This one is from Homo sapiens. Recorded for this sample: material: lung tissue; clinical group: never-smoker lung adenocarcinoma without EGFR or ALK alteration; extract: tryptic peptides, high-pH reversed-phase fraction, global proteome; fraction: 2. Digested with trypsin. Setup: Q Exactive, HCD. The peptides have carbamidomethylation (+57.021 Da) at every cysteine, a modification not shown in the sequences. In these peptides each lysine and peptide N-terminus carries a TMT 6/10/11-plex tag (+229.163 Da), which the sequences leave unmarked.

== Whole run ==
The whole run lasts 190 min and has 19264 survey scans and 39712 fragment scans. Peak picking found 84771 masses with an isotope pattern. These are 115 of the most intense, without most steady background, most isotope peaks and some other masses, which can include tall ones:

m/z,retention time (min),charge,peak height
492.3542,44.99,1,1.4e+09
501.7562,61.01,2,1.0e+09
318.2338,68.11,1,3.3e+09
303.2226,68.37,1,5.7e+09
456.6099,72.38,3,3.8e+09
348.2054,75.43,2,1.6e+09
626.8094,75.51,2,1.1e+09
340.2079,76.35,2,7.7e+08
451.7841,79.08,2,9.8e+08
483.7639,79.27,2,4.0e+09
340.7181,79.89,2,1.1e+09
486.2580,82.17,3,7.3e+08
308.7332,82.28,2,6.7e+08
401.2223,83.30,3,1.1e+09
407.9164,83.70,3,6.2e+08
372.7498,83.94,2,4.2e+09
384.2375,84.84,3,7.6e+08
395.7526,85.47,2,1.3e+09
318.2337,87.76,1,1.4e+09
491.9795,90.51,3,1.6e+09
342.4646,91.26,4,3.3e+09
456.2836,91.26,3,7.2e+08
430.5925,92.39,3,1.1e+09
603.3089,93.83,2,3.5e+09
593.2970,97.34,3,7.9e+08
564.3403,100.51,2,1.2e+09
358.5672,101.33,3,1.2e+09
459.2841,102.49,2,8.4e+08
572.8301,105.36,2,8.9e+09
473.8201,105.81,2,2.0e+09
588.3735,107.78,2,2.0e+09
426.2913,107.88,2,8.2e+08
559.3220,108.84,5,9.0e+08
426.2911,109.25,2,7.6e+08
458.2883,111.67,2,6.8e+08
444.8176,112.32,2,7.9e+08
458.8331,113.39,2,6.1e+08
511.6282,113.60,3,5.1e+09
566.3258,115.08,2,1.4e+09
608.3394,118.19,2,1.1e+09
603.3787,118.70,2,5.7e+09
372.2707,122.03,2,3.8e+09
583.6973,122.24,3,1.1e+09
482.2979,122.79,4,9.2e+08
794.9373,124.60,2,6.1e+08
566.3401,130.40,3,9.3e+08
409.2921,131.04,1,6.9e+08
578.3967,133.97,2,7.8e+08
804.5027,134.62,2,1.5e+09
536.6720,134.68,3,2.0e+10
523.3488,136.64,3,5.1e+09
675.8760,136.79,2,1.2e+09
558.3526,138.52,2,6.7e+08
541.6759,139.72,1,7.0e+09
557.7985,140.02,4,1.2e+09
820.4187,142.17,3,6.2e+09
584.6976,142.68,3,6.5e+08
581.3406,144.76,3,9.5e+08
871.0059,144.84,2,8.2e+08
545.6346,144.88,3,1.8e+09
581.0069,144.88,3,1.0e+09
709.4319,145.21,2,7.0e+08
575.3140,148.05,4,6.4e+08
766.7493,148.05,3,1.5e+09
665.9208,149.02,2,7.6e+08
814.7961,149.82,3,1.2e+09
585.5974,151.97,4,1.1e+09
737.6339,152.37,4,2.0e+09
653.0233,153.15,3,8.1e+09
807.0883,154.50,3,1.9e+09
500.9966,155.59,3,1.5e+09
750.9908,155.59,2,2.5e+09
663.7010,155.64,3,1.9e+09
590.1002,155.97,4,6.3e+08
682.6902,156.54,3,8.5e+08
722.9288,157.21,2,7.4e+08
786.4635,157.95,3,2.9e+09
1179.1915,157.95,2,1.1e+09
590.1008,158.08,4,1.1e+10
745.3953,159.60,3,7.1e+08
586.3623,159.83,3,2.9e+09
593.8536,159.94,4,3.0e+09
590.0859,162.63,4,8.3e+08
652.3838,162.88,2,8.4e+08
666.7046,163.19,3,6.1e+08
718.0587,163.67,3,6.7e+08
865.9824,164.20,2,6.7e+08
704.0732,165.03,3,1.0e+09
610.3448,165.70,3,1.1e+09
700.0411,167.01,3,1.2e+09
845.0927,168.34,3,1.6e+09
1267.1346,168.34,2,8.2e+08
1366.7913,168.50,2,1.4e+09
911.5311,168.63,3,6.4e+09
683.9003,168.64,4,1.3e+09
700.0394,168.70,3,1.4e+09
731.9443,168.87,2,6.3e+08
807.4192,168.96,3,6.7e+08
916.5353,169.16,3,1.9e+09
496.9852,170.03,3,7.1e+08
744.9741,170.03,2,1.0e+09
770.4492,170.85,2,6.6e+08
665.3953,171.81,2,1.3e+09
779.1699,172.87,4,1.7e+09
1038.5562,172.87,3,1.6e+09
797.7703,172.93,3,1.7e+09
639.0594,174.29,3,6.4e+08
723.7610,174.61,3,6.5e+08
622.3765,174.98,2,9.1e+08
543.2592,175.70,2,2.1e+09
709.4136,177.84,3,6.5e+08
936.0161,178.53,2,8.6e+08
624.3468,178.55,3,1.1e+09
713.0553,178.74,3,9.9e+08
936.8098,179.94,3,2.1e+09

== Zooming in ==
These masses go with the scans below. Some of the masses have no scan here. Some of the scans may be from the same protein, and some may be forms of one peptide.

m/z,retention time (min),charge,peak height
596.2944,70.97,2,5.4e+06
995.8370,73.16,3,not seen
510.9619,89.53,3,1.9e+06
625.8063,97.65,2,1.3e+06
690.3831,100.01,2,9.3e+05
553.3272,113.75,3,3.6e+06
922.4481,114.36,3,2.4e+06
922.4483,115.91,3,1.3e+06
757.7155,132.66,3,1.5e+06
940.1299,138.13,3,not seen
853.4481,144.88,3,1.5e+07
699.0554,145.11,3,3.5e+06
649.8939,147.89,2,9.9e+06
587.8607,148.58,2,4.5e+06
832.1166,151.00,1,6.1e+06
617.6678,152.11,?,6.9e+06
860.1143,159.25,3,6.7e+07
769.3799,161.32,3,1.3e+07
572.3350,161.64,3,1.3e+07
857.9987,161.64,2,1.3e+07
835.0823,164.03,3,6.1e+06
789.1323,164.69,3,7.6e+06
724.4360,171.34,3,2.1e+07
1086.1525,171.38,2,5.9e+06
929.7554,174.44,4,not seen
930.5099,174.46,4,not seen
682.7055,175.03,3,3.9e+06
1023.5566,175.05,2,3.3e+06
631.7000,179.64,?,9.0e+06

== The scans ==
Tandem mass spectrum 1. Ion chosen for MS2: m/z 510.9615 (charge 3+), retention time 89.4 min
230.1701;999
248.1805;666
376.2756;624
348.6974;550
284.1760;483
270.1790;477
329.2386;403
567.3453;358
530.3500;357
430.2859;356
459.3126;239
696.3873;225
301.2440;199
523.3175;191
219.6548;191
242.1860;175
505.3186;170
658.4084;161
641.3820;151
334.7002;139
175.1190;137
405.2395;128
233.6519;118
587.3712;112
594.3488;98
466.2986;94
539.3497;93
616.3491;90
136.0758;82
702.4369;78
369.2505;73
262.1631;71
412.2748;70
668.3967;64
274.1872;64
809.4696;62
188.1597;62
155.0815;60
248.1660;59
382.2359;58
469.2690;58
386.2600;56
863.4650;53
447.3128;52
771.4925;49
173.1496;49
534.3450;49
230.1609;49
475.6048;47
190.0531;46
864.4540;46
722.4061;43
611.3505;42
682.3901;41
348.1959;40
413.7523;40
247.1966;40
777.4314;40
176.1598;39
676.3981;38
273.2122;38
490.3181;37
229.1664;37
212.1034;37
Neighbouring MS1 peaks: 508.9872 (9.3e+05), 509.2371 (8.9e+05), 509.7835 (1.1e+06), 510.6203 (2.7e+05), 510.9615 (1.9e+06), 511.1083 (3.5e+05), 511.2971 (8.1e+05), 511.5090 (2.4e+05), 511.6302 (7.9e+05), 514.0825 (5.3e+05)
Candidates:
  VTHELQAM[+15.9949]K - secure
Protein: 26S proteasome regulatory subunit 6A (PSMC3, P17980)
Assignments:
* 230.1701 = tag ion
* 376.2756 = y1
* 348.6974 = b4 2+
* 284.1760 = b3 2+
* 329.2386 = b1
* 567.3453 = b3
* 530.3500 = y3-CH4SO
* 430.2859 = b2
* 459.3126 = y2-CH4SO
* 696.3873 = b4
* 301.2440 = a1
* 658.4084 = y4-CH4SO
* 405.2395 = b5 2+
* 594.3488 = y3
* 539.3497 = a3
* 412.2748 = b2-H2O
* 668.3967 = a4
* 809.4696 = b5
* 469.2690 = b6 2+
* 771.4925 = y5-CH4SO
* 722.4061 = y4

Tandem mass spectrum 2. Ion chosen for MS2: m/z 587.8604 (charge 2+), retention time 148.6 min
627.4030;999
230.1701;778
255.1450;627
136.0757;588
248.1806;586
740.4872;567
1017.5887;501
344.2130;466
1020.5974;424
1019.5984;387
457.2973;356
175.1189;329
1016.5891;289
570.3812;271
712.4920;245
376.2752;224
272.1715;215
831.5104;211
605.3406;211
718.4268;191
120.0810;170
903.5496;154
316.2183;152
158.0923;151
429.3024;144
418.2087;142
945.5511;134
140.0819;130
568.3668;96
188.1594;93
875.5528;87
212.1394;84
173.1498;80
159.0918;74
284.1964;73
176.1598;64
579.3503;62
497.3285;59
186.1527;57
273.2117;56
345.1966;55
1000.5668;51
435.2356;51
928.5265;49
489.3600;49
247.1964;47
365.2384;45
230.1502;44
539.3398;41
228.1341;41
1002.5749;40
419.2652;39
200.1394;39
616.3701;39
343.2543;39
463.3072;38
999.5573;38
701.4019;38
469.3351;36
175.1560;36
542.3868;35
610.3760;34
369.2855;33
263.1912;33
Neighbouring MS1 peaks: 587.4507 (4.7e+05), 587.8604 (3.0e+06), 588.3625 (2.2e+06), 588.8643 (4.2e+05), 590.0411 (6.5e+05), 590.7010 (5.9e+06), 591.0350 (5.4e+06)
Candidates:
  NLLGLYPR - secure
Protein: Apoptosis-stimulating of p53 protein 1 (PPP1R13B, Q96KQ4) (or a close relative)
Assignments:
* 627.4030 = b4
* 230.1701 = tag ion
* 255.1450 = y2-NH3
* 136.0757 = Imm-Y
* 740.4872 = b5
* 344.2130 = b1
* 457.2973 = b2
* 175.1189 = y1
* 570.3812 = b3
* 712.4920 = a5
* 272.1715 = y2
* 831.5104 = y7
* 605.3406 = y5
* 718.4268 = y6
* 903.5496 = b6
* 316.2183 = a1
* 158.0923 = y1-NH3
* 429.3024 = a2
* 418.2087 = y3-NH3
* 875.5528 = a6
* 284.1964 = internal LLG
* 579.3503 = p-NH3 2+
* 435.2356 = y3
* 701.4019 = y6-NH3
* 542.3868 = a3
* 610.3760 = b4-NH3

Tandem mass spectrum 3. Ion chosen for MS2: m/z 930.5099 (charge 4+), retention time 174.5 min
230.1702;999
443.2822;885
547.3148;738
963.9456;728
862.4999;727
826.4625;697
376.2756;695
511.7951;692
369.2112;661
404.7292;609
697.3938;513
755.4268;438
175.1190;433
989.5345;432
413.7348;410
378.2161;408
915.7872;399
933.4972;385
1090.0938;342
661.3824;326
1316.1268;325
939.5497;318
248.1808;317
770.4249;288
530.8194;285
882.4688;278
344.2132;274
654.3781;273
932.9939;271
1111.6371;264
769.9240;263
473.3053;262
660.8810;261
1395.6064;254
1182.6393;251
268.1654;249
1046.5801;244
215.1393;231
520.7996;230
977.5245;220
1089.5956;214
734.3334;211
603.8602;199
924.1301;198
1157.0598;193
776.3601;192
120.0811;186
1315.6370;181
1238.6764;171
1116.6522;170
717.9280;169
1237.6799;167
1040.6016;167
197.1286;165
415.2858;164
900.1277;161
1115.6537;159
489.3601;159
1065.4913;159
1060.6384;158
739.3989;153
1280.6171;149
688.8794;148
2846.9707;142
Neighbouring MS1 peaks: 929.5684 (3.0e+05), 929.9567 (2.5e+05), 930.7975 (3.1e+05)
Candidates:
  NVPNTALTALENASILTSSLTAEDDRGGSVIK isolated at M+3 - probable
Protein: Serine/threonine-protein kinase Nek3 (NEK3, P51956)
Assignments:
* 230.1702 = tag ion
* 443.2822 = b2
* 826.4625 = b6
* 376.2756 = y1
* 755.4268 = b5
* 989.5345 = y17 2+
* 933.4972 = y16 2+ M+1
* 1090.0938 = y19 2+ M+1
* 939.5497 = b7
* 530.8194 = y8 2+
* 882.4688 = y15 2+
* 344.2132 = b1
* 654.3781 = b4
* 932.9939 = y16 2+
* 1111.6371 = b9
* 473.3053 = y7 2+
* 1089.5956 = y19 2+
* 1040.6016 = b8
* 415.2858 = a2
* 489.3601 = y2
* 1060.6384 = y8

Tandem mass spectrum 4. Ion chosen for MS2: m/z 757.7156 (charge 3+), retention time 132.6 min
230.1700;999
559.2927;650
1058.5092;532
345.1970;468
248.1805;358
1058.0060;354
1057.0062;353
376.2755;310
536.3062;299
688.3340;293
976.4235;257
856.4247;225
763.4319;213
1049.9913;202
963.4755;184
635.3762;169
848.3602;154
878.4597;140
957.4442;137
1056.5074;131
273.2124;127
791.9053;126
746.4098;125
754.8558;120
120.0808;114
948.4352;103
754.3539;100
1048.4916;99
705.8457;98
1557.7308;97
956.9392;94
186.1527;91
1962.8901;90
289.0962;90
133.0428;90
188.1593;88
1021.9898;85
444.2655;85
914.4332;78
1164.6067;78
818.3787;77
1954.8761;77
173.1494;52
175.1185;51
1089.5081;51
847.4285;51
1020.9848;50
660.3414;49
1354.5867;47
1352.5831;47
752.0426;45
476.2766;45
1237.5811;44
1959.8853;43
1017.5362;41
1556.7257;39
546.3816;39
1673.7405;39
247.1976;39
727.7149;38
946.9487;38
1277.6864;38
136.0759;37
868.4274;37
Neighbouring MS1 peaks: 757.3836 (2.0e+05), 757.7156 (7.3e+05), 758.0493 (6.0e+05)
Candidates:
  DVDECQLFRDQVCK isolated at M+1 - secure
Protein: Isoform 2 of Latent-transforming growth factor beta-binding protein 4 (LTBP4, Q8N2S1-2) (or a close relative)
Assignments:
* 230.1700 = tag ion
* 559.2927 = b3
* 345.1970 = b1
* 376.2755 = y1
* 536.3062 = y2
* 688.3340 = b4
* 976.4235 = b6
* 856.4247 = y11 2+
* 763.4319 = y4
* 963.4755 = y13 2+
* 635.3762 = y3
* 848.3602 = b5
* 878.4597 = y5
* 791.9053 = y10 2+
* 746.4098 = y4-NH3
* 754.8558 = b10 2+ M+1
* 120.0808 = Imm-F
* 948.4352 = a6
* 754.3539 = b10 2+
* 289.0962 = internal CQ
* 133.0428 = Imm-C(cam)
* 444.2655 = b2
* 1164.6067 = y7-NH3
* 818.3787 = b11 2+
* 1089.5081 = b7
* 847.4285 = y11-H2O 2+
* 660.3414 = a4
* 1017.5362 = y6-NH3
* 1277.6864 = y8-NH3

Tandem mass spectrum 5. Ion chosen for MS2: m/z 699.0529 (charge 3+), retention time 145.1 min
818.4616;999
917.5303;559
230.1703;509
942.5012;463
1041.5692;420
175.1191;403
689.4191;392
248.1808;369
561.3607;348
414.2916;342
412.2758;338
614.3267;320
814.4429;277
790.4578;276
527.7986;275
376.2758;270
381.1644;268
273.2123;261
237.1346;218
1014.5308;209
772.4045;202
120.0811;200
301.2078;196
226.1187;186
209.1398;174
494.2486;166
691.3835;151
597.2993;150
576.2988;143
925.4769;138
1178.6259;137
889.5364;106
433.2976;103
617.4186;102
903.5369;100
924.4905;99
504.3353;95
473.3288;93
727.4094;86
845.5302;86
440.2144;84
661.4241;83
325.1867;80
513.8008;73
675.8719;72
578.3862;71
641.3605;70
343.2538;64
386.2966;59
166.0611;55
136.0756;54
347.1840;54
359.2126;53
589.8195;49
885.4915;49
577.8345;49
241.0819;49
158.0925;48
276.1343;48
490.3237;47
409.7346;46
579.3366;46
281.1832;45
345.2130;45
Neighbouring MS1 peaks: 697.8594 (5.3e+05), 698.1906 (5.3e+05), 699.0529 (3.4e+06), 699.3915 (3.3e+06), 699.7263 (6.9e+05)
Candidates:
  AIFQEVHVQSLPQVDR - secure
Protein: MMS19 nucleotide excision repair protein homolog (MMS19, Q96T76)
Assignments:
* 818.4616 = b5
* 917.5303 = b6
* 230.1703 = tag ion
* 942.5012 = y8
* 1041.5692 = y9
* 175.1191 = y1
* 689.4191 = b4
* 561.3607 = b3
* 414.2916 = b2
* 614.3267 = y5
* 814.4429 = y7
* 527.7986 = b7 2+
* 273.2123 = a1
* 237.1346 = internal VH
* 120.0811 = Imm-F
* 301.2078 = b1
* 226.1187 = internal PQ
* 209.1398 = internal VH-CO
* 597.2993 = y5-NH3
* 925.4769 = y8-NH3
* 1178.6259 = y10
* 889.5364 = a6
* 924.4905 = y8-H2O
* 727.4094 = y6
* 440.2144 = internal PQVD
* 661.4241 = a4
* 325.1867 = internal PQV
* 675.8719 = b10-H2O 2+
* 641.3605 = b9 2+
* 386.2966 = a2
* 589.8195 = y10 2+
* 158.0925 = y1-NH3
* 276.1343 = internal FQ

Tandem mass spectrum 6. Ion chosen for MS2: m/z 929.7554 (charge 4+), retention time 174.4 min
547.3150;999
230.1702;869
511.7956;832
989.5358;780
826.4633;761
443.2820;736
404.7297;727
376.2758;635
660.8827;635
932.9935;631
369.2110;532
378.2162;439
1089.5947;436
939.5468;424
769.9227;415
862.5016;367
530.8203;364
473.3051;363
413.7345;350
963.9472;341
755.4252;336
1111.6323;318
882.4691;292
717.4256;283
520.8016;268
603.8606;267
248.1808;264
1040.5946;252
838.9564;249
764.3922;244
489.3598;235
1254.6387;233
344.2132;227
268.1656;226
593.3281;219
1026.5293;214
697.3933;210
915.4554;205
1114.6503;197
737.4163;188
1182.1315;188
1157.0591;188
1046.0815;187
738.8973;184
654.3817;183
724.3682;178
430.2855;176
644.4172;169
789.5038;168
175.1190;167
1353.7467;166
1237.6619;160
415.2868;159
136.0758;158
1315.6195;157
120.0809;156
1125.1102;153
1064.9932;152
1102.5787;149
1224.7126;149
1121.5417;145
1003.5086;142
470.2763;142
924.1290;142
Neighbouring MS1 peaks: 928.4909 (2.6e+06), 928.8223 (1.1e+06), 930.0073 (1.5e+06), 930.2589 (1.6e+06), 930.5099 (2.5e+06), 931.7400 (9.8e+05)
Candidates:
  NVPNTALTALENASILTSSLTAEDDRGGSVIK - secure
Protein: Serine/threonine-protein kinase Nek3 (NEK3, P51956)
Assignments:
* 230.1702 = tag ion
* 989.5358 = y17 2+
* 826.4633 = b6
* 443.2820 = b2
* 376.2758 = y1
* 932.9935 = y16 2+
* 1089.5947 = y19 2+
* 939.5468 = b7
* 530.8203 = y8 2+
* 473.3051 = y7 2+
* 755.4252 = b5
* 1111.6323 = b9
* 882.4691 = y15 2+
* 1040.5946 = b8
* 838.9564 = y14 2+
* 489.3598 = y2
* 344.2132 = b1
* 737.4163 = b5-H2O
* 1182.1315 = y21 2+
* 1046.0815 = y18 2+
* 738.8973 = y12 2+
* 654.3817 = b4
* 789.5038 = y6
* 1353.7467 = b11
* 1237.6619 = y22-H2O 2+
* 415.2868 = a2
* 1125.1102 = y20 2+
* 1224.7126 = b10

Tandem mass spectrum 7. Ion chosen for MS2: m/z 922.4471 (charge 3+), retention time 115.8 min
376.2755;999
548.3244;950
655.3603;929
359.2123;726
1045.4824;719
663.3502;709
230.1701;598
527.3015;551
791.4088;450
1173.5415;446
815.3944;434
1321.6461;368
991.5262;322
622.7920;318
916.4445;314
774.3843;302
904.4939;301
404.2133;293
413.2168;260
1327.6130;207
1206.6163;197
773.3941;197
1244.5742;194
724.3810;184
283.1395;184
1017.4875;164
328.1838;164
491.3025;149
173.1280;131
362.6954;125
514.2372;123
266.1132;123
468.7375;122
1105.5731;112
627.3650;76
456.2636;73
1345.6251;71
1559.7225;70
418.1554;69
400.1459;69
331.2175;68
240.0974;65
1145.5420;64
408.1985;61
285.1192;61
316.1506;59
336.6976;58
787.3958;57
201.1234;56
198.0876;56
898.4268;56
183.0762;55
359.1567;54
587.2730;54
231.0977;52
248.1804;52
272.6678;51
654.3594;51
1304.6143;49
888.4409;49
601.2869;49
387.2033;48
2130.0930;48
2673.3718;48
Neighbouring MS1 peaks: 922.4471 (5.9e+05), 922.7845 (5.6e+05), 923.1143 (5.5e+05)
Candidates:
  EPAQCTEQATVDTNSLQN[+0.9840]GDK - secure
Protein: Breast carcinoma-amplified sequence 1 (BCAS1, O75363)
Assignments:
* 376.2755 = y1
* 548.3244 = y3
* 655.3603 = b4
* 359.2123 = b1
* 1045.4824 = b7
* 663.3502 = y4
* 230.1701 = tag ion
* 527.3015 = b3
* 791.4088 = y5
* 1173.5415 = b8
* 815.3944 = b5
* 1321.6461 = y10
* 991.5262 = y7
* 916.4445 = b6
* 774.3843 = y5-NH3
* 904.4939 = y6
* 1327.6130 = b10-H2O
* 1206.6163 = y9
* 773.3941 = y5-H2O
* 1244.5742 = b9
* 1017.4875 = a7
* 491.3025 = y2
* 173.1280 = internal TV-CO
* 1105.5731 = y8
* 627.3650 = a4
* 456.2636 = b2
* 1345.6251 = b10
* 1559.7225 = b12
* 418.1554 = internal DTNS
* 331.2175 = a1
* 1145.5420 = a8
* 316.1506 = internal TVD
* 787.3958 = a5
* 201.1234 = internal TV
* 898.4268 = b6-H2O
* 359.1567 = internal TEQ
* 231.0977 = internal TE
* 1304.6143 = y10-NH3
* 888.4409 = a6
* 387.2033 = y5-H2O 2+

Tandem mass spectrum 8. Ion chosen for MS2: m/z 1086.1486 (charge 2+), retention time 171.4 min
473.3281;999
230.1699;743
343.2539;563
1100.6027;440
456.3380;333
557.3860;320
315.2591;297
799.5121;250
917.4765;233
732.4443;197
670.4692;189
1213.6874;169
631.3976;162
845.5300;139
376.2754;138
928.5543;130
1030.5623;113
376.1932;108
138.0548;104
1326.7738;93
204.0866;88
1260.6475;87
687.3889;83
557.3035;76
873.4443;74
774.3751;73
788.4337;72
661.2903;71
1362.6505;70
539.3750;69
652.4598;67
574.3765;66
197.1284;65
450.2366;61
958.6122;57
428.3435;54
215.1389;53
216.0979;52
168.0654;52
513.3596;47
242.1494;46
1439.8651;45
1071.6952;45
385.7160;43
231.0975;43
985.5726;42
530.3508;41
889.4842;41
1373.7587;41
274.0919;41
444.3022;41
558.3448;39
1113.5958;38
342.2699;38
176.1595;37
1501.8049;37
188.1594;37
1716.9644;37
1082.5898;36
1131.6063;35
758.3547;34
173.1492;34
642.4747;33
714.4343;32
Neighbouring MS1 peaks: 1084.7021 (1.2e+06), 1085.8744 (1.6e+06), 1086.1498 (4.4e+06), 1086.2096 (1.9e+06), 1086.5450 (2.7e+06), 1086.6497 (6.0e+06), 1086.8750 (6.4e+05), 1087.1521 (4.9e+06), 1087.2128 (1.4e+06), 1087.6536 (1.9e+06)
Candidates:
  IITLEEGDIILTGTPK - secure
Protein: Oxaloacetate tautomerase FAHD1, mitochondrial (FAHD1, Q6P587)
Assignments:
* 473.3281 = y2
* 230.1699 = tag ion
* 343.2539 = b1
* 1100.6027 = b8
* 456.3380 = b2
* 557.3860 = b3
* 315.2591 = a1
* 799.5121 = b5
* 732.4443 = y5
* 670.4692 = b4
* 1213.6874 = b9
* 631.3976 = y4
* 845.5300 = y6
* 376.2754 = y1
* 928.5543 = b6
* 1326.7738 = b10
* 539.3750 = b3-H2O
* 652.4598 = b4-H2O
* 574.3765 = y3
* 197.1284 = internal IT-H2O
* 958.6122 = y7
* 428.3435 = a2
* 215.1389 = internal IT
* 1439.8651 = b11
* 1071.6952 = y8
* 985.5726 = b7
* 1082.5898 = b8-H2O
* 642.4747 = a4
* 714.4343 = y5-H2O

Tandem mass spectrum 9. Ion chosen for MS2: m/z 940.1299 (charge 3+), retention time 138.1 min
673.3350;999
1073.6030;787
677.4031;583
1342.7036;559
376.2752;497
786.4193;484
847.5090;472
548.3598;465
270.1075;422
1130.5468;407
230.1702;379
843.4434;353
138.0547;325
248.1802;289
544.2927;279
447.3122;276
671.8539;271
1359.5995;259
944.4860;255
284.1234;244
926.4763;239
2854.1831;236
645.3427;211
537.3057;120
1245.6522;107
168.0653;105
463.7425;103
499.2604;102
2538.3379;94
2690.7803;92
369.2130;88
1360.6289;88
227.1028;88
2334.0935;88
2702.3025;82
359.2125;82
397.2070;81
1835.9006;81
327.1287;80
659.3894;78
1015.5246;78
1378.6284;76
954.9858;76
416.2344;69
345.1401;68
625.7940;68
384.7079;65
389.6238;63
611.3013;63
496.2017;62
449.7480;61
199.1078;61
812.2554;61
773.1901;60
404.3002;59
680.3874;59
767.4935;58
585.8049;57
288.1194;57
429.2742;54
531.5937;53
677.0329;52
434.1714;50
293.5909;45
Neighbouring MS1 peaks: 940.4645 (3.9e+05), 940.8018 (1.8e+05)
Candidates:
  EGQELGTADCSVPGDPEGLETAK - secure
Protein: Breast carcinoma-amplified sequence 1 (BCAS1, O75363)
Assignments:
* 673.3350 = b4
* 1073.6030 = y8
* 677.4031 = y4
* 1342.7036 = y11
* 376.2752 = y1
* 786.4193 = b5
* 847.5090 = y6
* 548.3598 = y3
* 270.1075 = internal PGD
* 1130.5468 = b9
* 230.1702 = tag ion
* 843.4434 = b6
* 544.2927 = b3
* 447.3122 = y2
* 671.8539 = y11 2+
* 1359.5995 = b11-H2O
* 944.4860 = b7
* 284.1234 = internal PEG
* 926.4763 = b7-H2O
* 645.3427 = a4
* 537.3057 = y8 2+
* 1245.6522 = y10
* 227.1028 = internal PE
* 359.2125 = b1
* 397.2070 = internal PEGL
* 659.3894 = y4-H2O
* 1015.5246 = b8
* 416.2344 = b2
* 345.1401 = internal GTAD
* 496.2017 = internal PGDPE
* 199.1078 = internal PE-CO
* 288.1194 = internal TAD

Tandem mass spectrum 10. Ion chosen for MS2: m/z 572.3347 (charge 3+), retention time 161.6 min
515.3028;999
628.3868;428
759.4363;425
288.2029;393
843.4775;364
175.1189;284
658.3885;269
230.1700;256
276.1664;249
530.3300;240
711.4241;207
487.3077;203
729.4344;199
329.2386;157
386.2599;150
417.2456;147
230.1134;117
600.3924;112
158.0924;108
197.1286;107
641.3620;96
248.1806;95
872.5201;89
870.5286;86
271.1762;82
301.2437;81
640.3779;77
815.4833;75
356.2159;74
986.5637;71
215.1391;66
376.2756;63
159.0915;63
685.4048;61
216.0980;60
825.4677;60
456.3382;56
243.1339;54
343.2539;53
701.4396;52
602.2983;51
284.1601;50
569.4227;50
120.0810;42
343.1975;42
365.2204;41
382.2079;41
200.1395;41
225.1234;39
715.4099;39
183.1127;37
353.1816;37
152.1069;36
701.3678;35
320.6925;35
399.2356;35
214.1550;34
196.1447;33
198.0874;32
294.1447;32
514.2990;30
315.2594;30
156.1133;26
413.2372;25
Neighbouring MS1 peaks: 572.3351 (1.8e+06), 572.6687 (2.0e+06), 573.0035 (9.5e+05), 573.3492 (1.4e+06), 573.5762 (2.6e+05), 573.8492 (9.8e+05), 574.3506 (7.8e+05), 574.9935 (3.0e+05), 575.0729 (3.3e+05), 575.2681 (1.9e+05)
Candidates:
  VGELTNLTQIELR - secure
Protein: Volume-regulated anion channel subunit LRRC8A (LRRC8A, Q8IWT6)
Assignments:
* 515.3028 = b3
* 628.3868 = b4
* 759.4363 = y6
* 288.2029 = y2
* 843.4775 = b6
* 175.1189 = y1
* 658.3885 = y5
* 230.1700 = tag ion
* 530.3300 = y4
* 711.4241 = b5-H2O
* 487.3077 = a3
* 729.4344 = b5
* 329.2386 = b1
* 386.2599 = b2
* 417.2456 = y3
* 230.1134 = internal TQ
* 600.3924 = a4
* 158.0924 = y1-NH3
* 197.1286 = internal LT-H2O
* 641.3620 = y5-NH3
* 872.5201 = y7
* 271.1762 = y2-NH3
* 301.2437 = a1
* 640.3779 = y5-H2O
* 815.4833 = a6
* 356.2159 = internal IEL
* 986.5637 = y8
* 215.1391 = internal LT
* 216.0980 = internal TN
* 825.4677 = b6-H2O
* 243.1339 = internal EL
* 701.4396 = a5
* 343.1975 = internal LTQ
* 225.1234 = internal EL-H2O
* 320.6925 = y5-H2O 2+
* 399.2356 = y3-H2O
* 198.0874 = internal TN-H2O

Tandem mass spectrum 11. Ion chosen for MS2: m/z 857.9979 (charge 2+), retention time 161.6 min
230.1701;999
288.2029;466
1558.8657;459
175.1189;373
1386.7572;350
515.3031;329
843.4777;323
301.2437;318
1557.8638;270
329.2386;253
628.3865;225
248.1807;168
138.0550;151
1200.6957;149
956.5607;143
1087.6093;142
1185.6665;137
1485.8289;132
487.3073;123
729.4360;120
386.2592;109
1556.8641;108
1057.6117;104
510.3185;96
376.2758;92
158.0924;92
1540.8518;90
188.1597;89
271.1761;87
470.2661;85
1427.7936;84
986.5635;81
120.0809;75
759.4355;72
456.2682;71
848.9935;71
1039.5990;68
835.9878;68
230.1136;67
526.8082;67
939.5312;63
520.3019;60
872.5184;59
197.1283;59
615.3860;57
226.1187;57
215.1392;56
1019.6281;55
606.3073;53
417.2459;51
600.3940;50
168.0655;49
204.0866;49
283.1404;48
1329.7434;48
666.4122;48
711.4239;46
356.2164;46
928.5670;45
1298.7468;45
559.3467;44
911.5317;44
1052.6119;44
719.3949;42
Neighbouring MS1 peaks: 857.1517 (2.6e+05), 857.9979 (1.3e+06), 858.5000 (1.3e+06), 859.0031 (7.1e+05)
Same neutral mass as scan 10, in a different charge state and at about the same time. Shared peaks include that scan's b5, b6, y1, y2, y3, y6, y7 and y8.
Candidates:
  VGELTNLTQIELR - secure
Protein: Volume-regulated anion channel subunit LRRC8A (LRRC8A, Q8IWT6)
Assignments:
* 230.1701 = tag ion
* 288.2029 = y2
* 175.1189 = y1
* 1386.7572 = y12
* 515.3031 = b3
* 843.4777 = b6
* 301.2437 = a1
* 329.2386 = b1
* 628.3865 = b4
* 1200.6957 = y10
* 956.5607 = b7
* 1087.6093 = y9
* 1185.6665 = b9
* 487.3073 = a3
* 729.4360 = b5
* 386.2592 = b2
* 1057.6117 = b8
* 158.0924 = y1-NH3
* 271.1761 = y2-NH3
* 1427.7936 = b11
* 986.5635 = y8
* 759.4355 = y6
* 848.9935 = p-H2O 2+
* 1039.5990 = b8-H2O
* 230.1136 = internal TQ
* 939.5312 = b7-NH3
* 872.5184 = y7
* 197.1283 = internal LT-H2O
* 215.1392 = internal LT
* 417.2459 = y3
* 600.3940 = a4
* 1329.7434 = y11
* 711.4239 = b5-H2O
* 356.2164 = internal IEL
* 928.5670 = a7
* 1298.7468 = b10

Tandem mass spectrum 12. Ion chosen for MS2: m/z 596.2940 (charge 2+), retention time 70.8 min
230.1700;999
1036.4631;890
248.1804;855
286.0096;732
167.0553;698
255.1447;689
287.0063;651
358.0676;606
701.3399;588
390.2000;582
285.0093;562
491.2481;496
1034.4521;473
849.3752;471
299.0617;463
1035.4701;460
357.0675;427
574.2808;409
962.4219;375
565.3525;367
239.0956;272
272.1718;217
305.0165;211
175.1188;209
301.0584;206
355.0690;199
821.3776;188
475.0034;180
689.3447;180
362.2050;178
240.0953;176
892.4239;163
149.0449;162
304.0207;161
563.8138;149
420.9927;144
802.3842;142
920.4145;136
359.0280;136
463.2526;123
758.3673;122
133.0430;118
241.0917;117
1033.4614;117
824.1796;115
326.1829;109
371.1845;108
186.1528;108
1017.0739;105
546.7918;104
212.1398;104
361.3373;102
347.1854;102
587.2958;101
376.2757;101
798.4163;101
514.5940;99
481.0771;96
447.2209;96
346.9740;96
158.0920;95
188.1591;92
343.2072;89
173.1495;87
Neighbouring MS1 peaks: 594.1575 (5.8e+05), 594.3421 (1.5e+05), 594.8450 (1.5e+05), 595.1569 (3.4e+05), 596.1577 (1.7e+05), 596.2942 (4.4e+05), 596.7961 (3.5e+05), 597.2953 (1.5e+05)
Candidates:
  CTPTCAPR - secure
Protein: Isoform 2 of Latent-transforming growth factor beta-binding protein 4 (LTBP4, Q8N2S1-2)
Assignments:
* 230.1700 = tag ion
* 255.1447 = y2-NH3
* 701.3399 = y6
* 390.2000 = b1
* 491.2481 = b2
* 849.3752 = b5
* 272.1718 = y2
* 175.1188 = y1
* 821.3776 = a5
* 689.3447 = b4
* 362.2050 = a1
* 892.4239 = a6
* 802.3842 = y7
* 920.4145 = b6
* 463.2526 = a2
* 133.0430 = Imm-C(cam)
* 326.1829 = y3-NH3
* 587.2958 = p-H2O 2+
* 158.0920 = y1-NH3
* 343.2072 = y3

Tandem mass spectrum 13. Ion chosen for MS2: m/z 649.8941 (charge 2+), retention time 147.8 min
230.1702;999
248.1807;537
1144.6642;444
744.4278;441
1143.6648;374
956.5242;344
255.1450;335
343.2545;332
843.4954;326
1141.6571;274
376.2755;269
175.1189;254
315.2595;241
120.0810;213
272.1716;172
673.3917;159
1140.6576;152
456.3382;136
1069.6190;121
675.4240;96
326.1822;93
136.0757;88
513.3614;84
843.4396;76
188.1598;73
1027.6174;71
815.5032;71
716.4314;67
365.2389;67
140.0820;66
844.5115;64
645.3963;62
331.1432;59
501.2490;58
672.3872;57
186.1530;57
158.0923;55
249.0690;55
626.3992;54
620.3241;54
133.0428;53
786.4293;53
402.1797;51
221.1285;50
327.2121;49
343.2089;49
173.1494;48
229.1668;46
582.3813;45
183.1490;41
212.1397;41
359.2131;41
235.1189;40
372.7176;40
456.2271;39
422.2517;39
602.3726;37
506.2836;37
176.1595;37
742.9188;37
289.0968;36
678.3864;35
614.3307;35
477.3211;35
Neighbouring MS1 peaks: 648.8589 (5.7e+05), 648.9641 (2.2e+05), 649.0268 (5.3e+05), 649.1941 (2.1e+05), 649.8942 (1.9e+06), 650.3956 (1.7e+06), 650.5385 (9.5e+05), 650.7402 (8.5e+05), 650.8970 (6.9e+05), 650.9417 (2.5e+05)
Candidates:
  LLGCAVLAPR - secure
Protein: Carboxypeptidase Z (CPZ, Q66K79)
Assignments:
* 230.1702 = tag ion
* 744.4278 = b5
* 255.1450 = y2-NH3
* 343.2545 = b1
* 843.4954 = b6
* 175.1189 = y1
* 315.2595 = a1
* 272.1716 = y2
* 673.3917 = b4
* 456.3382 = b2
* 326.1822 = y3-NH3
* 513.3614 = b3
* 1027.6174 = b8
* 815.5032 = a6
* 716.4314 = a5
* 645.3963 = a4
* 331.1432 = internal LGC
* 158.0923 = y1-NH3
* 626.3992 = y6
* 133.0428 = Imm-C(cam)
* 786.4293 = y7
* 402.1797 = internal LGCA
* 343.2089 = y3
* 289.0968 = internal GCA

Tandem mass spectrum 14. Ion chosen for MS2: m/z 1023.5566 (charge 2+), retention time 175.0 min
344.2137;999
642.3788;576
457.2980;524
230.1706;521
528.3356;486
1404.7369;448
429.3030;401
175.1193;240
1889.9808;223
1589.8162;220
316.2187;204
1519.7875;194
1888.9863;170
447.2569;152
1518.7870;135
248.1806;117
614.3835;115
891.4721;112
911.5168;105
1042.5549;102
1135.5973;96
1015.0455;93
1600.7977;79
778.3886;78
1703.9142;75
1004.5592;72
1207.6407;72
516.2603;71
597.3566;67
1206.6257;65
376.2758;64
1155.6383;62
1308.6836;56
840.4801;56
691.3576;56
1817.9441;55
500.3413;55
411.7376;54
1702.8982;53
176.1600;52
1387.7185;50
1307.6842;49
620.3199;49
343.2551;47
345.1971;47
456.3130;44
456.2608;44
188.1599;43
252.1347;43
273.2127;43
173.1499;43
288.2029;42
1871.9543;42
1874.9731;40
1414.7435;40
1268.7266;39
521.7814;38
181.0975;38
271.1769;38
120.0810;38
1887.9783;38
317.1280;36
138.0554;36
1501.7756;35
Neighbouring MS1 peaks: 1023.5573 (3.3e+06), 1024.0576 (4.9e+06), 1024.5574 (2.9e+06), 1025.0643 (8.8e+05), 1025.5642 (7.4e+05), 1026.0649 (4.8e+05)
Candidates:
  NIANPTAMLLSASNMLR - secure
Protein: Isocitrate dehydrogenase [NAD] subunit beta, mitochondrial (IDH3B, O43837)
Assignments:
* 344.2137 = b1
* 642.3788 = b4
* 457.2980 = b2
* 230.1706 = tag ion
* 528.3356 = b3
* 1404.7369 = y13
* 429.3030 = a2
* 175.1193 = y1
* 1589.8162 = y15
* 316.2187 = a1
* 1519.7875 = y14 M+1
* 1518.7870 = y14
* 614.3835 = a4
* 891.4721 = y8
* 911.5168 = b7
* 1042.5549 = b8
* 1135.5973 = y10
* 1015.0455 = p-NH3 2+
* 778.3886 = y7
* 1703.9142 = y16 M+1
* 1004.5592 = y9
* 516.2603 = y4-NH3
* 1206.6257 = y11
* 1155.6383 = b9
* 1308.6836 = y12 M+1
* 840.4801 = b6
* 691.3576 = y6
* 500.3413 = a3
* 1702.8982 = y16
* 1387.7185 = y13-NH3
* 1307.6842 = y12
* 620.3199 = y5
* 288.2029 = y2
* 1268.7266 = b10
* 271.1769 = y2-NH3

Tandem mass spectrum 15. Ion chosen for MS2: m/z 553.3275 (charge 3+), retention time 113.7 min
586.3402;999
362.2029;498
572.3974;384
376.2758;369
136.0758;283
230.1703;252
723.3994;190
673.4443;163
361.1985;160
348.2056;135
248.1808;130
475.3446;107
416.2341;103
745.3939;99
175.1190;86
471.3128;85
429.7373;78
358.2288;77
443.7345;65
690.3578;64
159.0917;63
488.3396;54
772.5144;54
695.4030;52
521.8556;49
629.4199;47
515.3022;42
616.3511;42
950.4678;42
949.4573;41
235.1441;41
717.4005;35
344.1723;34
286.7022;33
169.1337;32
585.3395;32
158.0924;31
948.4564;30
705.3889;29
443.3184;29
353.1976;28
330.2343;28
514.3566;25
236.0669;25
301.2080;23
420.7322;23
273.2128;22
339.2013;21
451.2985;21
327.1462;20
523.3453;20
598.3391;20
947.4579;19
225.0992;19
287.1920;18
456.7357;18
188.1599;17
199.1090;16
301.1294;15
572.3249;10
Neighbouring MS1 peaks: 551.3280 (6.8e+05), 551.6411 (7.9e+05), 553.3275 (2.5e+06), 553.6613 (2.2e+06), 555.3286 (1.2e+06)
Candidates:
  GAIDHYVTPVK - secure
Protein: Large ribosomal subunit protein uL16m (MRPL16, Q9NX20)
Assignments:
* 586.3402 = b4
* 362.2029 = b5 2+
* 572.3974 = y3
* 376.2758 = y1
* 136.0758 = Imm-Y
* 230.1703 = tag ion
* 723.3994 = b5
* 673.4443 = y4
* 475.3446 = y2
* 471.3128 = b3
* 358.2288 = b2
* 443.7345 = b6 2+
* 772.5144 = y5
* 695.4030 = a5
* 286.7022 = y3 2+
* 705.3889 = b5-H2O
* 443.3184 = a3
* 353.1976 = b5-H2O 2+
* 330.2343 = a2
* 287.1920 = b1
* 199.1090 = internal TP
* 301.1294 = internal HY

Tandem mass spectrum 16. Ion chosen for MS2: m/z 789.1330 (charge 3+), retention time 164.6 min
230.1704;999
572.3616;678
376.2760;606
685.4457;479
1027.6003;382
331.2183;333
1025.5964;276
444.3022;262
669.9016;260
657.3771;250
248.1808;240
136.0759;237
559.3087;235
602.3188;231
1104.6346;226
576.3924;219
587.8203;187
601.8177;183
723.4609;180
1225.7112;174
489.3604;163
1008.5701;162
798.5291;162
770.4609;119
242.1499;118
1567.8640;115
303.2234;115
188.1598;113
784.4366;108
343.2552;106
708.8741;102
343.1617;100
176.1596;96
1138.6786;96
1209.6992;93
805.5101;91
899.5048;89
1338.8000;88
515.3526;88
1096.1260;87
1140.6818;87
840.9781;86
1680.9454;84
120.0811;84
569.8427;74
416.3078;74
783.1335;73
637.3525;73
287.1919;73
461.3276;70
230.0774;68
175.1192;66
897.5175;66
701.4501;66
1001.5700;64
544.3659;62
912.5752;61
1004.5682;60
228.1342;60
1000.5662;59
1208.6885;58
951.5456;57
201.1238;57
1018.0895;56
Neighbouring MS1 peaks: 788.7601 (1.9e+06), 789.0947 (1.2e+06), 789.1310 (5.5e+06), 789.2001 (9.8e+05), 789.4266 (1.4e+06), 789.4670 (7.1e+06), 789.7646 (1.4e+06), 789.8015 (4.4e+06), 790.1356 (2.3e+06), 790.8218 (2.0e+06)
Candidates:
  TLQLLNDLSIGYSSVRK - secure
Protein: Exportin-7 (XPO7, Q9UIA9)
Assignments:
* 230.1704 = tag ion
* 572.3616 = b3
* 376.2760 = y1
* 685.4457 = b4
* 1027.6003 = b7
* 331.2183 = b1
* 1025.5964 = y7
* 444.3022 = b2
* 669.9016 = y10 2+
* 136.0759 = Imm-Y
* 1225.7112 = y9
* 1008.5701 = y7-NH3
* 798.5291 = b5
* 242.1499 = internal LQ
* 1567.8640 = y12
* 303.2234 = a1
* 784.4366 = y12 2+
* 343.1617 = internal LND
* 1138.6786 = y8
* 1209.6992 = b9-H2O
* 805.5101 = y5
* 1338.8000 = y10
* 515.3526 = y2-NH3
* 1140.6818 = b8
* 840.9781 = y13 2+
* 1680.9454 = y13
* 569.8427 = y8 2+
* 416.3078 = a2
* 783.1335 = p-H2O 3+
* 230.0774 = internal ND
* 897.5175 = y14 2+
* 701.4501 = y4-NH3
* 544.3659 = a3
* 912.5752 = b6
* 228.1342 = internal LN
* 1208.6885 = y9-NH3
* 951.5456 = y6-NH3
* 201.1238 = internal LS
* 1018.0895 = y16 2+

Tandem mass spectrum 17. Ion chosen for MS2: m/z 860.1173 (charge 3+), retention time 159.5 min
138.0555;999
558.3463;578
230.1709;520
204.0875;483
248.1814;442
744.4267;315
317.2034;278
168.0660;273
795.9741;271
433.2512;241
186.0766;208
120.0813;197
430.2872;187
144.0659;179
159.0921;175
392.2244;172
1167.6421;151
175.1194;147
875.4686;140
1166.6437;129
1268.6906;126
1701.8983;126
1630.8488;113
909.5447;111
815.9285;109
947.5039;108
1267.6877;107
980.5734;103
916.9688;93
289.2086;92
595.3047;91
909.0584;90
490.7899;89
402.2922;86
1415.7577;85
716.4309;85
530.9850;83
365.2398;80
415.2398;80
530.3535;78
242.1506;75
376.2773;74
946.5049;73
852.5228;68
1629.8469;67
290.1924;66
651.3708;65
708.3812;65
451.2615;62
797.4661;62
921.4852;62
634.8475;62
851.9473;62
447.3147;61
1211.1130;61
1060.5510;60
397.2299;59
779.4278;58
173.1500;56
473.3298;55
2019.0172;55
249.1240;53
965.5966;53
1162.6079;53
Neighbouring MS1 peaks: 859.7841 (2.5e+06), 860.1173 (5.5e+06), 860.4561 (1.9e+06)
Candidates:
  NNQNPWTFERIATANMLGIR isolated at M+3 - outside chance
  NN[+0.9840]QNPWTFERIATANMLGIR isolated at M+2 - outside chance
  NNQN[+0.9840]PWTFERIATANMLGIR isolated at M+2 - outside chance
  N[+0.9840]NQNPWTFERIATANMLGIR isolated at M+2 - outside chance
The 1 Da shift has two readings: isotope or deamidation.
Protein: Large ribosomal subunit protein uL16m (MRPL16, Q9NX20), if the peptide is right
Assignments under the best match:
* 230.1709 = tag ion
* 120.0813 = Imm-F
* 159.0921 = Imm-W
* 175.1194 = y1
* 875.4686 = y8
* 1630.8488 = b11 M+1
* 947.5039 = y9 M+1
* 946.5049 = y9
* 1629.8469 = b11

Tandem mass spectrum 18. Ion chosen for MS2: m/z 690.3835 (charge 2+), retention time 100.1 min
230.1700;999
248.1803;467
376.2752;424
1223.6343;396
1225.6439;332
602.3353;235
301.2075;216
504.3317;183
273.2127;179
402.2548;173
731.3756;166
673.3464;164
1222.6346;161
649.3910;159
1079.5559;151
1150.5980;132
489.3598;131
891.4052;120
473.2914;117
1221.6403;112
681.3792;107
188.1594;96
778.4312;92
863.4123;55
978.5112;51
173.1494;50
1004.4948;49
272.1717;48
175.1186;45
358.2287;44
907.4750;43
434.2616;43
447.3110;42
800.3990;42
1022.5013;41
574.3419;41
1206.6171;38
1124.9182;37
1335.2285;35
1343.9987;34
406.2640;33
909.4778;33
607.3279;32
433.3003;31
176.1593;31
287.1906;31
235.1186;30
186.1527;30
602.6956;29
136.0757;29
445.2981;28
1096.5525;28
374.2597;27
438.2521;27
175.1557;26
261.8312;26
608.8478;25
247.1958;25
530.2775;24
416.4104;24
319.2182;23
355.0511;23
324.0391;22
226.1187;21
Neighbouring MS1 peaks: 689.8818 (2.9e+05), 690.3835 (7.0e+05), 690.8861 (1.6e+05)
Candidates:
  ATAEECLK - secure
Protein: Serine/threonine-protein kinase 17A (STK17A, Q9UEE5)
Assignments:
* 230.1700 = tag ion
* 376.2752 = y1
* 602.3353 = b4
* 301.2075 = b1
* 273.2127 = a1
* 402.2548 = b2
* 731.3756 = b5
* 649.3910 = y3
* 1079.5559 = y7
* 489.3598 = y2
* 891.4052 = b6
* 473.2914 = b3
* 681.3792 = p-H2O 2+
* 778.4312 = y4
* 863.4123 = a6
* 978.5112 = y6
* 1004.4948 = b7
* 907.4750 = y5
* 574.3419 = a4
* 445.2981 = a3
* 374.2597 = a2

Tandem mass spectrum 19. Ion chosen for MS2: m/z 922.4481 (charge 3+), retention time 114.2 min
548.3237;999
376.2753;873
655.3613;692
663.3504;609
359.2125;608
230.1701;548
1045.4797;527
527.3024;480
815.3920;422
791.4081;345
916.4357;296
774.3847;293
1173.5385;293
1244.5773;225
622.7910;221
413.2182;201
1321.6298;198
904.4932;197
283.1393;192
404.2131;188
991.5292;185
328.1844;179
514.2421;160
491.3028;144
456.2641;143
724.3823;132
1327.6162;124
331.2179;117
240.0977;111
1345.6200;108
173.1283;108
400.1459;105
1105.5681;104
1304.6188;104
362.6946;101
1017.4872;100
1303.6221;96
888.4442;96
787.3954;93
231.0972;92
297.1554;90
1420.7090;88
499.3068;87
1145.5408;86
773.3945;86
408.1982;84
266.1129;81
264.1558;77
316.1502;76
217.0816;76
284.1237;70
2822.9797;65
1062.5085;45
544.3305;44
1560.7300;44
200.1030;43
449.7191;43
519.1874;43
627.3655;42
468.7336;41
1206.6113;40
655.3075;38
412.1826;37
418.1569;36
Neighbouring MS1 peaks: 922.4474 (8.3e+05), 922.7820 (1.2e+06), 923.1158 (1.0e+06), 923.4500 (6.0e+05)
Same precursor as scan 7, but 2 min earlier. Recurring here: that scan's y2, y3, y4, y5, y6, y7, y8 and y9.
Candidates:
  EPAQCTEQATVDTNSLQN[+0.9840]GDK - secure
Protein: Breast carcinoma-amplified sequence 1 (BCAS1, O75363)
Assignments:
* 548.3237 = y3
* 376.2753 = y1
* 655.3613 = b4
* 663.3504 = y4
* 359.2125 = b1
* 230.1701 = tag ion
* 1045.4797 = b7
* 527.3024 = b3
* 815.3920 = b5
* 791.4081 = y5
* 916.4357 = b6
* 774.3847 = y5-NH3
* 1173.5385 = b8
* 1244.5773 = b9
* 904.4932 = y6
* 991.5292 = y7
* 491.3028 = y2
* 456.2641 = b2
* 1327.6162 = b10-H2O
* 331.2179 = a1
* 1345.6200 = b10
* 1105.5681 = y8
* 1304.6188 = y10-NH3
* 1017.4872 = a7
* 1303.6221 = y10-H2O
* 888.4442 = a6
* 787.3954 = a5
* 231.0972 = internal TE
* 297.1554 = internal PAQ
* 1420.7090 = y11
* 499.3068 = a3
* 1145.5408 = a8
* 773.3945 = y5-H2O
* 316.1502 = internal TVD
* 217.0816 = internal DT
* 200.1030 = internal AQ
* 519.1874 = internal QCTE
* 627.3655 = a4
* 1206.6113 = y9
* 418.1569 = internal DTNS

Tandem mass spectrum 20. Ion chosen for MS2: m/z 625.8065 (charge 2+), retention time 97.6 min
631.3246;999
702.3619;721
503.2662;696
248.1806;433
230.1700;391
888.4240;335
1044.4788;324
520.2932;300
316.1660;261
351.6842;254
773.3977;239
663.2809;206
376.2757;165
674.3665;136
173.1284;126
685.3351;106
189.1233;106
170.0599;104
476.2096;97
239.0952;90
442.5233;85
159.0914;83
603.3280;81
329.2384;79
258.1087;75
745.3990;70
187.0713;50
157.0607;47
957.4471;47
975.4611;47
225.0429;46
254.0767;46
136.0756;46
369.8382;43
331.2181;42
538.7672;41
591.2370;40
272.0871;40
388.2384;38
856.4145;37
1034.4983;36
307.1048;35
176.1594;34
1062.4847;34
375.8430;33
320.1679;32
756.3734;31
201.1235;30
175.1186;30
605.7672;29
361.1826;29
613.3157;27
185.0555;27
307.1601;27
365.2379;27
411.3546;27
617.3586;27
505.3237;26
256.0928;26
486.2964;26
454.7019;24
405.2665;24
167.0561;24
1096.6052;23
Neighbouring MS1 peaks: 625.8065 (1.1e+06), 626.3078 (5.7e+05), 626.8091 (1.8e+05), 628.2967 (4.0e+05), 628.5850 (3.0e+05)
Candidates:
  TGDQAADSSLG - secure
Protein: Breast carcinoma-amplified sequence 1 (BCAS1, O75363)
Assignments:
* 631.3246 = b4
* 702.3619 = b5
* 503.2662 = b3
* 230.1700 = tag ion
* 888.4240 = b7
* 1044.4788 = b9-H2O
* 773.3977 = b6
* 674.3665 = a5
* 173.1284 = internal SL-CO
* 685.3351 = b5-NH3
* 189.1233 = y2
* 603.3280 = a4
* 258.1087 = internal AAD
* 745.3990 = a6
* 187.0713 = internal AD
* 957.4471 = b8-H2O
* 975.4611 = b8
* 331.2181 = b1
* 388.2384 = b2
* 1034.4983 = a9
* 1062.4847 = b9
* 756.3734 = b6-NH3
* 201.1235 = internal SL
* 613.3157 = b4-H2O

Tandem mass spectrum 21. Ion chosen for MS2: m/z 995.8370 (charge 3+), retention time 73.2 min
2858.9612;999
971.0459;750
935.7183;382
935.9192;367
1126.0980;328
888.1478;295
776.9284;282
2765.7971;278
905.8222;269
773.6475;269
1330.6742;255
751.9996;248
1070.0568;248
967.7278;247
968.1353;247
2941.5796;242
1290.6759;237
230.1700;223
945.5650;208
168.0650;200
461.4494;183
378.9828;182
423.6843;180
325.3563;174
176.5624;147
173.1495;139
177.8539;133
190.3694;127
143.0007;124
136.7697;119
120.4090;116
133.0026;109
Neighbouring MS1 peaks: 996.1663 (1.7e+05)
Candidates: no peptide assigned

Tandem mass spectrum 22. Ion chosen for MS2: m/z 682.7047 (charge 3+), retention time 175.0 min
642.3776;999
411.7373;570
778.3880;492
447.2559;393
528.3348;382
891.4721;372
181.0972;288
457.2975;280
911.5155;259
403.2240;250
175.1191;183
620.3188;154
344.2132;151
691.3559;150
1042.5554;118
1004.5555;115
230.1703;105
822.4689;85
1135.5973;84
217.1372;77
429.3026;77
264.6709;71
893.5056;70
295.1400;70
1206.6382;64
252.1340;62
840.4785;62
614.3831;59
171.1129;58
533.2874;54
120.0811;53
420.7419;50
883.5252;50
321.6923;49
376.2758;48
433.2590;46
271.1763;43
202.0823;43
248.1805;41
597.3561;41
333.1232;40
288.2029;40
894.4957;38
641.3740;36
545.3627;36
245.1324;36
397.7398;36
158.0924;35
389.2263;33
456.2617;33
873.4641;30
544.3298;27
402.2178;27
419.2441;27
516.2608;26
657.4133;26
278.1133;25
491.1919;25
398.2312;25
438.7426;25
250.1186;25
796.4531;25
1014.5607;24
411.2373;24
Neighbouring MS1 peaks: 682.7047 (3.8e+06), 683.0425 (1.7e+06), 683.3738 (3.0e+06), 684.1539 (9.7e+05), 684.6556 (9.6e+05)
Same neutral mass as scan 14, at another charge and at about the same time. Shared peaks include scan 14's y2, y5, y6, y7, y8, y9, y10 and y11.
Candidates:
  NIANPTAMLLSASNMLR - secure
Protein: Isocitrate dehydrogenase [NAD] subunit beta, mitochondrial (IDH3B, O43837)
Assignments:
* 642.3776 = b4
* 778.3880 = y7
* 528.3348 = b3
* 891.4721 = y8
* 457.2975 = b2
* 911.5155 = b7
* 175.1191 = y1
* 620.3188 = y5
* 344.2132 = b1
* 691.3559 = y6
* 1042.5554 = b8
* 1004.5555 = y9
* 230.1703 = tag ion
* 822.4689 = b6-H2O
* 1135.5973 = y10
* 217.1372 = internal ML-CO
* 429.3026 = a2
* 893.5056 = b7-H2O
* 1206.6382 = y11
* 840.4785 = b6
* 614.3831 = a4
* 533.2874 = y4
* 883.5252 = a7
* 271.1763 = y2-NH3
* 202.0823 = internal SN
* 333.1232 = internal SNM
* 288.2029 = y2
* 894.4957 = b7-NH3
* 245.1324 = internal ML
* 158.0924 = y1-NH3
* 873.4641 = y8-H2O
* 402.2178 = y3-NH3
* 419.2441 = y3
* 516.2608 = y4-NH3
* 1014.5607 = a8

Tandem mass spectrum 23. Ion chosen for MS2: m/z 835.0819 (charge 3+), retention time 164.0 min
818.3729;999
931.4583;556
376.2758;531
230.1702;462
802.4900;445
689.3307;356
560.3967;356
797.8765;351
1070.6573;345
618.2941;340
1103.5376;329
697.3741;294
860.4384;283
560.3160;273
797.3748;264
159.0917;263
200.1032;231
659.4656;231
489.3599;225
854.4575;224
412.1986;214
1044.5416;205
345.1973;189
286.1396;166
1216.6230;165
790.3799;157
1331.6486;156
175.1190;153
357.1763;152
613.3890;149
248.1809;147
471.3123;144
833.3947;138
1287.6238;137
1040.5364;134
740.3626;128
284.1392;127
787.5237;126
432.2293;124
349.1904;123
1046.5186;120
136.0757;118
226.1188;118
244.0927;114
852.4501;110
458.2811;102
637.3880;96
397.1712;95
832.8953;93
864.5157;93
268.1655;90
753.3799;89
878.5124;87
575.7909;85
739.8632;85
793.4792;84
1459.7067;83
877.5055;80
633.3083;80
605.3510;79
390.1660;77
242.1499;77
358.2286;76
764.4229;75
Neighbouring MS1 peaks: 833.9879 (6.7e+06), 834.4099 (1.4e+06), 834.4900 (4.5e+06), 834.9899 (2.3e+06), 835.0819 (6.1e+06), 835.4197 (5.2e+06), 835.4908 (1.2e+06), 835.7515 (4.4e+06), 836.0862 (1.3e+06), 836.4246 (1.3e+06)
Candidates:
  SDGEAELLQDLGWYHGNLTR - secure
Protein: Dual adapter for phosphotyrosine and 3-phosphotyrosine and 3-phosphoinositide (DAPP1, Q9UN19)
Assignments:
* 818.3729 = b6
* 931.4583 = b7
* 230.1702 = tag ion
* 689.3307 = b5
* 618.2941 = b4
* 1103.5376 = y9
* 697.3741 = y6
* 860.4384 = y7
* 560.3160 = y5
* 159.0917 = Imm-W
* 1044.5416 = b8
* 286.1396 = internal DLG
* 1216.6230 = y10
* 790.3799 = a6
* 1331.6486 = y11
* 175.1190 = y1
* 357.1763 = internal LQD
* 1287.6238 = b10
* 432.2293 = b2
* 349.1904 = y6 2+
* 1046.5186 = y8
* 136.0757 = Imm-Y
* 244.0927 = internal QD
* 1459.7067 = y12
* 242.1499 = internal LQ

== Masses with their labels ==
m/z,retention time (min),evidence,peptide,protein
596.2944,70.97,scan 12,CTPTCAPR,LTBP4
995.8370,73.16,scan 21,not assigned,-
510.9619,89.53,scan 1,VTHELQAM[+15.9949]K,PSMC3
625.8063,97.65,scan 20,TGDQAADSSLG,BCAS1
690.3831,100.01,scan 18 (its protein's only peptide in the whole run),ATAEECLK,STK17A (rests on one peptide)
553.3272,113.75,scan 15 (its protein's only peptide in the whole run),GAIDHYVTPVK,MRPL16 (rests on one peptide)
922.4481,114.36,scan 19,EPAQCTEQATVDTNSLQN[+0.9840]GDK,BCAS1
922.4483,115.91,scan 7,EPAQCTEQATVDTNSLQN[+0.9840]GDK,BCAS1
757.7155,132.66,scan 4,DVDECQLFRDQVCK isolated at M+1,LTBP4 (or a close relative)
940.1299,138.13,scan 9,EGQELGTADCSVPGDPEGLETAK,BCAS1
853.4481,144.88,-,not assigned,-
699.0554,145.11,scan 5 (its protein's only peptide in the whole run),AIFQEVHVQSLPQVDR,MMS19 (rests on one peptide)
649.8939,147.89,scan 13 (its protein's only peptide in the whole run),LLGCAVLAPR,CPZ (rests on one peptide)
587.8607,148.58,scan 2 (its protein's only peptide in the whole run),NLLGLYPR,PPP1R13B (or a close relative) (rests on one peptide)
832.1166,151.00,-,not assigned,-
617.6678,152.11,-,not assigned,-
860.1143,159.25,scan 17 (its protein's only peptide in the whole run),NNQNPWTFERIATANMLGIR isolated at M+3 (only a guess),"MRPL16, if the peptide is right (rests on one peptide)"
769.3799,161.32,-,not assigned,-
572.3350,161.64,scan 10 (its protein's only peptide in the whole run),VGELTNLTQIELR,LRRC8A (rests on one peptide)
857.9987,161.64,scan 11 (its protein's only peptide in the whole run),VGELTNLTQIELR,LRRC8A (rests on one peptide)
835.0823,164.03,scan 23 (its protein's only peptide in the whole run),SDGEAELLQDLGWYHGNLTR,DAPP1 (rests on one peptide)
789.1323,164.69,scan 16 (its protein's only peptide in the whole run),TLQLLNDLSIGYSSVRK,XPO7 (rests on one peptide)
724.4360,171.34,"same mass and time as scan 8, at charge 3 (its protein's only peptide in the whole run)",IITLEEGDIILTGTPK,FAHD1 (rests on one peptide)
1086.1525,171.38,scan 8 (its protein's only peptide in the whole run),IITLEEGDIILTGTPK,FAHD1 (rests on one peptide)
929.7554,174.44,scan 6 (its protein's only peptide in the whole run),NVPNTALTALENASILTSSLTAEDDRGGSVIK,NEK3 (rests on one peptide)
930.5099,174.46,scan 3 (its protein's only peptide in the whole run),NVPNTALTALENASILTSSLTAEDDRGGSVIK isolated at M+3,NEK3 (rests on one peptide)
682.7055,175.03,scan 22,NIANPTAMLLSASNMLR,IDH3B
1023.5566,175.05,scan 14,NIANPTAMLLSASNMLR,IDH3B
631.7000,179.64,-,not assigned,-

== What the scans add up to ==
- Scans 4 and 12: 2 peptides of Isoform 2 of Latent-transforming growth factor beta-binding protein 4 (LTBP4, Q8N2S1-2). These scans cover residues 54-61 and 1186-1199 of its 1557 residues. 1 of the peptides could also come from a close relative.
- Scans 7, 9, 19 and 20: 3 peptides of Breast carcinoma-amplified sequence 1 (BCAS1, O75363). These scans cover residues 107-117, 250-272 and 521-541 of its 584 residues.